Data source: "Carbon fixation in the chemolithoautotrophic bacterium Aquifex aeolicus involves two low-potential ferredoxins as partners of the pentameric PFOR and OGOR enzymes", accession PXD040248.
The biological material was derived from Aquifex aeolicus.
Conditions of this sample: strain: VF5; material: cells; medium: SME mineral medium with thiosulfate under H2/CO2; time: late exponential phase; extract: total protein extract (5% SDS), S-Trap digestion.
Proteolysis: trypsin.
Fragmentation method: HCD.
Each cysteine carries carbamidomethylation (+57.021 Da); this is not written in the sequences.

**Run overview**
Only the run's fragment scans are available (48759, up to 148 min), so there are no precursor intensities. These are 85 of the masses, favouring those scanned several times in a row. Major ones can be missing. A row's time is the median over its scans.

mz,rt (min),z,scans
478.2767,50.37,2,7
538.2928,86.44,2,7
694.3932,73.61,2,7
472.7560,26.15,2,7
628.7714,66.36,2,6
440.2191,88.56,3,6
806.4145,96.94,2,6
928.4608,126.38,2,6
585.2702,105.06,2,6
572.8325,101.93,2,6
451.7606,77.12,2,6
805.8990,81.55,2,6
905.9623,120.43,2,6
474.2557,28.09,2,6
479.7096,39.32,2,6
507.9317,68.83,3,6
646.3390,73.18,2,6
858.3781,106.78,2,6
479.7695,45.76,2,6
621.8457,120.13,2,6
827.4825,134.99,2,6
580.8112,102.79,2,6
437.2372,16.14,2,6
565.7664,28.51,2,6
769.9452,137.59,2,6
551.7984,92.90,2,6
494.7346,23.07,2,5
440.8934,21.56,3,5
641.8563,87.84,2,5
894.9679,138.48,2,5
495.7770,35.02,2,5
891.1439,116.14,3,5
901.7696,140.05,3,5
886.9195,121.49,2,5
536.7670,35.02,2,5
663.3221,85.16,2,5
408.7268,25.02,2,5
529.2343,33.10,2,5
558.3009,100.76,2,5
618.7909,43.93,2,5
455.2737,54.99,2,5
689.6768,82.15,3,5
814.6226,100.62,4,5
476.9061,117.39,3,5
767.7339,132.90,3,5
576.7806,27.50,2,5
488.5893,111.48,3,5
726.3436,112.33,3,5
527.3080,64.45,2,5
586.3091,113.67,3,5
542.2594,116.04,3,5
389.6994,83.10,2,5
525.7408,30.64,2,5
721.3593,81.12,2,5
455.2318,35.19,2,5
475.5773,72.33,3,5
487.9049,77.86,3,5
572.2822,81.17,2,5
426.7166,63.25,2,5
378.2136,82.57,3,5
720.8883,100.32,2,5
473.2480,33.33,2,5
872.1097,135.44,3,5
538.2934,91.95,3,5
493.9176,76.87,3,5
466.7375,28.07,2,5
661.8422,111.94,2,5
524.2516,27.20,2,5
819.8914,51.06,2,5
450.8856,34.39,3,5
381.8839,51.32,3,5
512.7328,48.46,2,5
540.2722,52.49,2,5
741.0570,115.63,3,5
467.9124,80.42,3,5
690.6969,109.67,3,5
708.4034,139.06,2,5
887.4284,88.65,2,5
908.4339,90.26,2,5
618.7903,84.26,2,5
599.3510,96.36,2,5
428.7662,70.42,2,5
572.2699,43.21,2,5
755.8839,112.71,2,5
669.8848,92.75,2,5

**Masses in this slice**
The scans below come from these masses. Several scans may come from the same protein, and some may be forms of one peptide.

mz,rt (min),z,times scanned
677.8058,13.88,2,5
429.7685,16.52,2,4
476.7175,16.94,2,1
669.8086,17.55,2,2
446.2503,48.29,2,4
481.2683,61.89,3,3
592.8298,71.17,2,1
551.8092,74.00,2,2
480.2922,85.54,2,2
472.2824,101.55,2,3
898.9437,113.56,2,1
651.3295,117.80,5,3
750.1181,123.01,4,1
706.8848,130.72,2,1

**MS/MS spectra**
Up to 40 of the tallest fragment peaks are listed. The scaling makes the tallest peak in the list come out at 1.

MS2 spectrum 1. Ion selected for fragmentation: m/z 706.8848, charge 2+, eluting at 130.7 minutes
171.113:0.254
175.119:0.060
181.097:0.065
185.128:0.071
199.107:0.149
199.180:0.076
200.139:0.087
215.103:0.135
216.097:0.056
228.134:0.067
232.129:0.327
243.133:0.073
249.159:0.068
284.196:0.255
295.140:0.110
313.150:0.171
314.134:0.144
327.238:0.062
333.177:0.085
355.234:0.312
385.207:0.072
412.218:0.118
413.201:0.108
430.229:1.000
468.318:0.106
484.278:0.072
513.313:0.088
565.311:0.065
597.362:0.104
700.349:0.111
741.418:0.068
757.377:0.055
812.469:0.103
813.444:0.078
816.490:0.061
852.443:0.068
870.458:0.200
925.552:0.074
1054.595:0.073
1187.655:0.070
Marked peaks: 175.119 = y1; 513.313 = y4; 741.418 = y6; 812.469 = y7; 925.552 = y8; 1054.595 = y9; 228.134 = b2; 200.139 = a2
Possible identities:
* NLMELAEVPQLR (0.90)
Protein: Uncharacterized protein aq_1873 (aq_1873, O67720)

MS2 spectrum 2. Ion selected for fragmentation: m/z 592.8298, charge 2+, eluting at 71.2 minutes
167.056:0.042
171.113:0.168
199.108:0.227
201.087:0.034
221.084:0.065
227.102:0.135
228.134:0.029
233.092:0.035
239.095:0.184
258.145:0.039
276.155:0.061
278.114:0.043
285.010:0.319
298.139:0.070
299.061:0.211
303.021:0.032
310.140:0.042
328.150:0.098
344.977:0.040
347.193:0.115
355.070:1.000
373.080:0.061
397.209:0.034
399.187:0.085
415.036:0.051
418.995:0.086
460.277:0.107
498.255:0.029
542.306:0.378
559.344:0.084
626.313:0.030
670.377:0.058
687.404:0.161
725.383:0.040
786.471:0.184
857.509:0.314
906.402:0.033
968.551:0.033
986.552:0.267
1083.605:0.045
Marked peaks: 276.155 = y2; 347.193 = y3; 460.277 = y4; 559.344 = y5; 687.404 = y6; 786.471 = y7; 857.509 = y8; 986.552 = y9; 1083.605 = y10; 542.306 = y10^2+; 199.108 = b2; 328.150 = b3; 399.187 = b4; 498.255 = b5; 626.313 = b6; 725.383 = b7; 258.145 = y2-H2O; 670.377 = y6-NH3; 310.140 = b3-H2O; 171.113 = a2; 201.087 = int(EA); 227.102 = int(PE); 228.134 = int(VQ); 298.139 = int(PEA); 397.209 = int(PEAV)
Possible identities:
* TPEAVQVLAEK (0.99)
Protein: Uncharacterized protein aq_1873 (aq_1873, O67720)

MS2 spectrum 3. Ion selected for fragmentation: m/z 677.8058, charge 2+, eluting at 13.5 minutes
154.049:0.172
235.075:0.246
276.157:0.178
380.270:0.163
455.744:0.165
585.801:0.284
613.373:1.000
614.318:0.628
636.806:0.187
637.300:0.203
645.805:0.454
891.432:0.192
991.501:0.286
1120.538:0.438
Marked peaks: 276.157 = y2; 991.501 = y8; 1120.538 = y9; 235.075 = b2; 645.805 = precursor-CH4SO^2+
Possible identities:
* SM(+15.99)ETEEVKEEK (0.90)
Protein: Uncharacterized protein aq_1873 (aq_1873, O67720)

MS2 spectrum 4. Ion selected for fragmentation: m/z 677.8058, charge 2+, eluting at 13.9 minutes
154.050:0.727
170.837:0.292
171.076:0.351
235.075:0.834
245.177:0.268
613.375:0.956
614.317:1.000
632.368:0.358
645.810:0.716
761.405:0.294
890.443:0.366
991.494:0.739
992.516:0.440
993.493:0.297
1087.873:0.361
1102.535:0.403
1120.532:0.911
Same precursor as scan 3 and at about the same time. The peaks in common include scan 3's b2, y8 and y9.
Marked peaks: 632.368 = y5; 761.405 = y6; 890.443 = y7; 991.494 = y8; 1120.532 = y9; 235.075 = b2; 1102.535 = y9-H2O; 171.076 = b2-CH4SO; 645.810 = precursor-CH4SO^2+
Possible identities:
* SM(+15.99)ETEEVKEEK (0.99)
Protein: Uncharacterized protein aq_1873 (aq_1873, O67720)

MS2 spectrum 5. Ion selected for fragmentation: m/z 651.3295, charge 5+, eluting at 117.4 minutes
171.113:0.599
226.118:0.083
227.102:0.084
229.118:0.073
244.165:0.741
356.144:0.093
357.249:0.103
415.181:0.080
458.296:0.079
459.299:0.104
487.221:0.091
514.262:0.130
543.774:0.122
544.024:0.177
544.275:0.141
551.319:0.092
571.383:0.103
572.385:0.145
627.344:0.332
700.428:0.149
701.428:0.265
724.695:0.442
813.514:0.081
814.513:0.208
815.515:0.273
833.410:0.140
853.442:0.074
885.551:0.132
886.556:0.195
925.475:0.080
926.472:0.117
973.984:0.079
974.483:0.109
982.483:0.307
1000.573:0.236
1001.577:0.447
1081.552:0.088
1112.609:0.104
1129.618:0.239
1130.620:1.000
Marked peaks: 833.410 = y7; 973.984 = y16^2+; 724.695 = y18^3+; 514.262 = b4; 627.344 = b5; 853.442 = b7; 982.483 = b8; 1081.552 = b9; 356.144 = int(PEE); 974.483 = y16^2+ iso1
Possible identities:
* VREEIPEEVPQEVEEIKEEKPEMSEIK (0.90)
Protein: Uncharacterized protein aq_1873 (aq_1873, O67720)
Probable second peptide in the scan: AVEDALEITIPK/2 at m/z 649.86, with 171.113 = b2; 244.165 = y2; 357.249 = y3; 415.181 = b4; 458.296 = y4; 571.383 = y5; 700.428 = y6

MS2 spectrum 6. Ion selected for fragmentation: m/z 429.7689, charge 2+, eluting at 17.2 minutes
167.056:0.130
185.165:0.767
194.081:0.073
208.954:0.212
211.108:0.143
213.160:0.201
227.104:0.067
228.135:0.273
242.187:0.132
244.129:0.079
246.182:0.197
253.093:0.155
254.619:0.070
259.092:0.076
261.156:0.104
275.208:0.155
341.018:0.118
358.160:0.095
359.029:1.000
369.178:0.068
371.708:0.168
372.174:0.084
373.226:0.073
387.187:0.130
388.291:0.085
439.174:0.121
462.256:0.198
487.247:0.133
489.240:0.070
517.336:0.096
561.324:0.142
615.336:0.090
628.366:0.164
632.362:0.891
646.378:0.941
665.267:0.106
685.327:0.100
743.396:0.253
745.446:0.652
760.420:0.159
Marked peaks: 275.208 = y2; 388.291 = y3; 517.336 = y4; 646.378 = y5; 745.446 = y6; 373.226 = y6^2+; 213.160 = b2; 628.366 = y5-H2O; 185.165 = a2; 358.160 = int(VEE); 372.174 = int(EEL)
Possible identities:
* IVEELKK (0.80)
* IVEEKIK (0.05)
Probable second peptide in the scan: VQAVSEVK/2 at m/z 430.25, with 228.135 = b2; 246.182 = y2; 462.256 = y4; 561.324 = y5; 632.362 = y6; 760.420 = y7

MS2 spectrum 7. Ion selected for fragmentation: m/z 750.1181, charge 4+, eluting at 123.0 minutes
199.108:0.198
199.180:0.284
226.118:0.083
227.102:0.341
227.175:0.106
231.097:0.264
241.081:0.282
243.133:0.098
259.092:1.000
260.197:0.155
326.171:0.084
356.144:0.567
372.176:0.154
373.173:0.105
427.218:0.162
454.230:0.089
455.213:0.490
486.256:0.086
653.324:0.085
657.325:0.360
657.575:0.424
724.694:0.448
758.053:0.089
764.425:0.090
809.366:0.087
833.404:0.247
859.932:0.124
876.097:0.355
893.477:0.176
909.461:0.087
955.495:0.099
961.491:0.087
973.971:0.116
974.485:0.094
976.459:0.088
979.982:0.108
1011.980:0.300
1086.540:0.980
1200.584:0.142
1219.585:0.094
Relative to scan 5, this peptide measures about 255.17 Da lighter. Recurring here: scan 5's y7 and y18^3+. Shifted by that mass: scan 5's b4 to 259.092 (b2 here), b5 to 372.176 (b3 here).
Marked peaks: 260.197 = y2; 833.404 = y7; 961.491 = y8; 1219.585 = y10; 859.932 = y14^2+; 909.461 = y15^2+; 1086.540 = y18^2+; 724.694 = y18^3+; 1200.584 = y20^2+; 876.097 = y22^3+; 657.325 = y22^4+; 259.092 = b2; 372.176 = b3; 241.081 = b2-H2O; 231.097 = a2; 199.108 = int(PE-CO); 226.118 = int(PQ); 227.102 = int(PE); 243.133 = int(EI); 326.171 = int(EVP); 356.144 = int(PEE); 454.230 = int(EVPQ); 455.213 = int(PEEV); 657.575 = y22^4+ iso1
Possible identities:
* EEIPEEVPQEVEEIKEEKPEMSEIK (0.90)
Protein: Uncharacterized protein aq_1873 (aq_1873, O67720)

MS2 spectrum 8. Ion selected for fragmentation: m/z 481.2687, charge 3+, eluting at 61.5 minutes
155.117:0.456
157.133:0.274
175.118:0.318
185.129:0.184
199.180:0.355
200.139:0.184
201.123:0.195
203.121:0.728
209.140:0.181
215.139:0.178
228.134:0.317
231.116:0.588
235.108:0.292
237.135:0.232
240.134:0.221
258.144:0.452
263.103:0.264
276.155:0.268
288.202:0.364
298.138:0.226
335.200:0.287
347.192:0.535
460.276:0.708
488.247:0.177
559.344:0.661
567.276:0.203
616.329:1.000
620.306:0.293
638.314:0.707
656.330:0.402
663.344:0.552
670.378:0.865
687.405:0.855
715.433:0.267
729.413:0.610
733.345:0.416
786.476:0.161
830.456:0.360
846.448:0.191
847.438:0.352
Compared with scan 2, this peptide measures about 257.14 Da heavier. The peaks in common include that scan's y2, y3, y4, y5, y6 and y7. Moved by the same mass: that scan's b4 to 656.330 (b6 here).
Marked peaks: 276.155 = y2; 347.192 = y3; 460.276 = y4; 559.344 = y5; 687.405 = y6; 786.476 = y7; 258.144 = b2; 656.330 = b6; 670.378 = y6-NH3; 335.200 = y6-H2O^2+; 240.134 = b2-H2O; 567.276 = b5-H2O; 638.314 = b6-H2O; 298.138 = int(PEA)
Possible identities:
* EKTPEAVQVLAEK (0.99)
Protein: Uncharacterized protein aq_1873 (aq_1873, O67720)

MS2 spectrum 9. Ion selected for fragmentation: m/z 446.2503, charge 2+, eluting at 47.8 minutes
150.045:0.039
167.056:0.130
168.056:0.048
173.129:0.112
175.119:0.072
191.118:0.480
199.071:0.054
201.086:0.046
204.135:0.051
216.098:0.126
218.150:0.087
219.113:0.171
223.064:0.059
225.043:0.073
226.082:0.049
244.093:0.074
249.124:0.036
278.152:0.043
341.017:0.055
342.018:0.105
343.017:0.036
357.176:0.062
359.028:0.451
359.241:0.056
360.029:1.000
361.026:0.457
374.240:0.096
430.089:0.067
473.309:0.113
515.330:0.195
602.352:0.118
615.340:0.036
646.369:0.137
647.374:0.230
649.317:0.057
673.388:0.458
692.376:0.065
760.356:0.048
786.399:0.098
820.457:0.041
Marked peaks: 218.150 = y2; 374.240 = y4; 473.309 = y5; 602.352 = y6; 673.388 = y7; 820.457 = y8; 219.113 = b2; 191.118 = a2; 357.176 = int(AEVG)
Possible identities:
* AFAEVGVAK (0.99)
Protein: Uncharacterized protein aq_1873 (aq_1873, O67720)

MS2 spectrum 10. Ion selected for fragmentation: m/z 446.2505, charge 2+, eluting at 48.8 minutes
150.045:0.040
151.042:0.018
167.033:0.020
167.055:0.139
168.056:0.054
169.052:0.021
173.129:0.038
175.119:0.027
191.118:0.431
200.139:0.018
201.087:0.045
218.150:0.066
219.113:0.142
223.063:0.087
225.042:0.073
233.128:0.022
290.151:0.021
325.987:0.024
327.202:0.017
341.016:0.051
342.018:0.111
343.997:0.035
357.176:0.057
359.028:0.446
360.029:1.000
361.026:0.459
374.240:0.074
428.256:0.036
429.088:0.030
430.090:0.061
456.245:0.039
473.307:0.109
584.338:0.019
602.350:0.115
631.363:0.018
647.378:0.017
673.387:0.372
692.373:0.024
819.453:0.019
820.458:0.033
The same precursor as scan 9. The peaks in common include that scan's b2, y2, y4, y5, y6, y7 and y8.
Marked peaks: 218.150 = y2; 374.240 = y4; 473.307 = y5; 602.350 = y6; 673.387 = y7; 820.458 = y8; 219.113 = b2; 290.151 = b3; 200.139 = y2-H2O; 584.338 = y6-H2O; 191.118 = a2; 327.202 = int(VGVA); 357.176 = int(AEVG)
Possible identities:
* AFAEVGVAK (0.99)
Protein: Uncharacterized protein aq_1873 (aq_1873, O67720)

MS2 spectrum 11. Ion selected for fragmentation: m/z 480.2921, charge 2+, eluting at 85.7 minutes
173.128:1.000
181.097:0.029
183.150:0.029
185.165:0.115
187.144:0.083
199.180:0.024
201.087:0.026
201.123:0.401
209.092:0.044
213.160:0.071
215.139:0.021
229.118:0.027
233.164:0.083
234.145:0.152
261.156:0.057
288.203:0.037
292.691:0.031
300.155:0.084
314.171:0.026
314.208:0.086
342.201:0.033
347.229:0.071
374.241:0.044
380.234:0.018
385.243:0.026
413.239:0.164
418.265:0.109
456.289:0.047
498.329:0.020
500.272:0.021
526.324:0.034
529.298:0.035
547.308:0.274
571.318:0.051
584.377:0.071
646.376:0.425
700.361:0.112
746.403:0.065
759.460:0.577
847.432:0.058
Marked peaks: 234.145 = y2; 347.229 = y3; 418.265 = y4; 547.308 = y5; 646.376 = y6; 759.460 = y7; 380.234 = y7^2+; 201.123 = b2; 314.208 = b3; 529.298 = y5-H2O; 173.128 = a2; 185.165 = int(LV-CO); 201.087 = int(EA); 213.160 = int(LV); 229.118 = int(VE); 300.155 = int(VEA); 314.171 = int(EAI); 342.201 = int(LVE); 413.239 = int(LVEA)
Possible identities:
* SLLVEAISK (0.99)
Protein: Uncharacterized protein aq_1873 (aq_1873, O67720)
Probable second peptide in the scan: LFEDIAPR/2 at m/z 480.76, with 456.289 = y4; 571.318 = y5; 700.361 = y6; 847.432 = y7

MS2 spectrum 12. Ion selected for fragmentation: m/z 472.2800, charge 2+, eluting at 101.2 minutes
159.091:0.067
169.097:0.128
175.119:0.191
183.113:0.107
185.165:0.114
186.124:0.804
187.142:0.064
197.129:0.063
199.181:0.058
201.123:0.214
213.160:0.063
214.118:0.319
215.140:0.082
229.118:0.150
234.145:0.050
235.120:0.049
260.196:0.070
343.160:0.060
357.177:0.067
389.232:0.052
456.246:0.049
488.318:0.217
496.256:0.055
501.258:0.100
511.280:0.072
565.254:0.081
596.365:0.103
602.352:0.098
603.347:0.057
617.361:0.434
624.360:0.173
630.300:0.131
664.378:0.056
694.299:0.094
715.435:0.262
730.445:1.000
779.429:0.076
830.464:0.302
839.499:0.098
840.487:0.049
Marked peaks: 175.119 = y1; 488.318 = y4; 617.361 = y5; 730.445 = y6; 214.118 = b2; 456.246 = b4; 186.124 = a2; 183.113 = int(SI-H2O); 185.165 = int(VL-CO); 201.123 = int(SI); 213.160 = int(VL)
Possible identities:
* NVLESIIR (0.98)
Protein: Uncharacterized protein aq_1873 (aq_1873, O67720)

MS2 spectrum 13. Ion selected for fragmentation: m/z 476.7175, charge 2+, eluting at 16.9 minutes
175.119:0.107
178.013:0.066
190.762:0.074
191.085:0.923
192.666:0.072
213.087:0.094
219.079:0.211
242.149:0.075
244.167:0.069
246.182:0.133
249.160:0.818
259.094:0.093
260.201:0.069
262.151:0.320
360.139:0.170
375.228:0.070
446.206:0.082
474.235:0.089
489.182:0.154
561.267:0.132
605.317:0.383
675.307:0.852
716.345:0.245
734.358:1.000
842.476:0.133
Marked peaks: 246.182 = y2; 375.228 = y3; 605.317 = y5; 734.358 = y6; 219.079 = b2; 716.345 = y6-H2O; 191.085 = a2; 259.094 = int(EE); 360.139 = int(ETE); 489.182 = int(ETEE)
Possible identities:
* SMETEEVK (0.99)
Protein: Uncharacterized protein aq_1873 (aq_1873, O67720)

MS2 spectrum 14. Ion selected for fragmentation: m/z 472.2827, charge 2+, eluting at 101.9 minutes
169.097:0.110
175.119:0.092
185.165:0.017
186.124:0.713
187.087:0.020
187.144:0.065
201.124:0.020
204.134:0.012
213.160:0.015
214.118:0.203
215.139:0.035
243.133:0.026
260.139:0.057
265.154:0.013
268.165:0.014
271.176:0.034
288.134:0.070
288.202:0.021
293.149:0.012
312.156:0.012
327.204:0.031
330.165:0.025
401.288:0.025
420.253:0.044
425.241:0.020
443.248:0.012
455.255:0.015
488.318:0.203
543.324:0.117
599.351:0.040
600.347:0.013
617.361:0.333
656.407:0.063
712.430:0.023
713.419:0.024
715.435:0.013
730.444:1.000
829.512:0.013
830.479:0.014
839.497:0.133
The same precursor as scan 12. The peaks in common include that scan's b2, y1, y4, y5 and y6.
Marked peaks: 175.119 = y1; 288.202 = y2; 401.288 = y3; 488.318 = y4; 617.361 = y5; 730.444 = y6; 829.512 = y7; 214.118 = b2; 327.204 = b3; 271.176 = y2-NH3; 599.351 = y5-H2O; 712.430 = y6-H2O; 713.419 = y6-NH3; 186.124 = a2; 185.165 = int(VL-CO); 201.124 = int(SI); 213.160 = int(VL); 215.139 = int(LE-CO); 243.133 = int(LE); 312.156 = int(LES-H2O); 330.165 = int(LES); 443.248 = int(LESI)
Possible identities:
* NVLESIIR (0.99)
Protein: Uncharacterized protein aq_1873 (aq_1873, O67720)

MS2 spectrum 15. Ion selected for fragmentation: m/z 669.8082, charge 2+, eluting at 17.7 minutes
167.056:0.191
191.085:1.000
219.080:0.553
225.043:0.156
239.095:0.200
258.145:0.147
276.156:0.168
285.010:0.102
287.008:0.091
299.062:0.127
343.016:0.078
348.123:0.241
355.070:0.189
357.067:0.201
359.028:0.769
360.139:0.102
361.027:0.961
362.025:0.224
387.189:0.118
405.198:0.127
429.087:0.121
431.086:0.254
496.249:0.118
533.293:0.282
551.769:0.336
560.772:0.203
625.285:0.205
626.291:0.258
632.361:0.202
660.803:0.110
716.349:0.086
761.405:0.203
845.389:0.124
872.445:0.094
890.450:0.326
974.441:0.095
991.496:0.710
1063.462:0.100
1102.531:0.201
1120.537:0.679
Against scan 3, the neutral mass is about 16.00 Da lighter. Recurring here: scan 3's y2, y8 and y9. Moved by the same mass: that scan's b2 to 219.080.
Marked peaks: 276.156 = y2; 405.198 = y3; 533.293 = y4; 632.361 = y5; 761.405 = y6; 890.450 = y7; 991.496 = y8; 496.249 = y8^2+; 1120.537 = y9; 560.772 = y9^2+; 626.291 = y10^2+; 219.080 = b2; 348.123 = b3; 1063.462 = b9; 258.145 = y2-H2O; 387.189 = y3-H2O; 872.445 = y7-H2O; 1102.531 = y9-H2O; 551.769 = y9-H2O^2+; 191.085 = a2; 660.803 = precursor-H2O^2+; 360.139 = int(ETE)
Possible identities:
* SMETEEVKEEK (0.99)
Protein: Uncharacterized protein aq_1873 (aq_1873, O67720)

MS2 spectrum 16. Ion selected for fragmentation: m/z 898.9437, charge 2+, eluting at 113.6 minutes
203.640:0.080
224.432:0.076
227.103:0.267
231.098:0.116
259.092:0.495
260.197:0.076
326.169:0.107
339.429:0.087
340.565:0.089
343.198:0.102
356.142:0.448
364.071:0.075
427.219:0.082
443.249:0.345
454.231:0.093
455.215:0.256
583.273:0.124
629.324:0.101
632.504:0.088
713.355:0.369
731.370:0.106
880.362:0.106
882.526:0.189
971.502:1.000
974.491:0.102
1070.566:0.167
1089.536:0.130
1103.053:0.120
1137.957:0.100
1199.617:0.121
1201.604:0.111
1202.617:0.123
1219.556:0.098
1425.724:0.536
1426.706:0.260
Marked peaks: 260.197 = y2; 971.502 = y8; 1070.566 = y9; 1199.617 = y10; 1425.724 = y12; 713.355 = y12^2+; 259.092 = b2; 231.098 = a2; 227.103 = int(PE); 326.169 = int(EVP); 454.231 = int(EVPQ); 455.215 = int(PEEV); 583.273 = int(PQEVE)
Possible identities:
* EEIPEEVPQEVEEIK (0.90)
Protein: Uncharacterized protein aq_1873 (aq_1873, O67720)

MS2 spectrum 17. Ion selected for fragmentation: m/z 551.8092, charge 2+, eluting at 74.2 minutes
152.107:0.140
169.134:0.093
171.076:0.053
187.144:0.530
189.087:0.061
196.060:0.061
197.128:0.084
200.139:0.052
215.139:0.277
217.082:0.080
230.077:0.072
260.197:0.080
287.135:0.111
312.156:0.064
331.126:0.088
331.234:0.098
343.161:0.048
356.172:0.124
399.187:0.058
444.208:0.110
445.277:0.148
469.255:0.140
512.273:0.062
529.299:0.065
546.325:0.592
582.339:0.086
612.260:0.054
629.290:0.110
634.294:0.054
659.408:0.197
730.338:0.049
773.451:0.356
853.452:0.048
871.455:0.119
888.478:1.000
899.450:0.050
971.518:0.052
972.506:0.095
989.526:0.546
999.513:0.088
Marked peaks: 260.197 = y2; 331.234 = y3; 445.277 = y4; 546.325 = y5; 659.408 = y6; 773.451 = y7; 888.478 = y8; 989.526 = y9; 215.139 = b2; 444.208 = b4; 529.299 = y5-NH3; 871.455 = y8-NH3; 971.518 = y9-H2O; 972.506 = y9-NH3; 197.128 = b2-H2O; 312.156 = b3-H2O; 187.144 = a2; 189.087 = int(TD-CO); 217.082 = int(TD); 230.077 = int(DN); 287.135 = int(TNA); 331.126 = int(TDN); 343.161 = int(DNI)
Possible identities:
* LTDNITNALK (0.99)
Protein: Uncharacterized protein aq_1873 (aq_1873, O67720)

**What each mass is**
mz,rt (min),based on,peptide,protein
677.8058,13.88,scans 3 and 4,SM(+15.99)ETEEVKEEK,aq_1873
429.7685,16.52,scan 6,IVEELKK (uncertain),-
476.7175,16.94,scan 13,SMETEEVK,aq_1873
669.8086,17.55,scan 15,SMETEEVKEEK,aq_1873
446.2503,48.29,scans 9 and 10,AFAEVGVAK,aq_1873
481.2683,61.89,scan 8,EKTPEAVQVLAEK,aq_1873
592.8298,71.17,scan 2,TPEAVQVLAEK,aq_1873
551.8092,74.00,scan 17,LTDNITNALK,aq_1873
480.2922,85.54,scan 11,SLLVEAISK,aq_1873
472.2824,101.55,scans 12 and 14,NVLESIIR,aq_1873
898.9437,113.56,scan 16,EEIPEEVPQEVEEIK,aq_1873
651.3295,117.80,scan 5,VREEIPEEVPQEVEEIKEEKPEMSEIK,aq_1873
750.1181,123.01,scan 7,EEIPEEVPQEVEEIKEEKPEMSEIK,aq_1873
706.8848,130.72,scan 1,NLMELAEVPQLR,aq_1873

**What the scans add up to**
- Scans 1, 2, 3, 4, 5, 7, 8, 9, 10, 11, 12, 13, 14, 15, 16 and 17: 12 peptides of Uncharacterized protein aq_1873 (aq_1873, O67720). These scans cover residues 161-170, 207-218, 272-309, 319-331, 340-348, 367-374 and 380-388 of its 407 residues.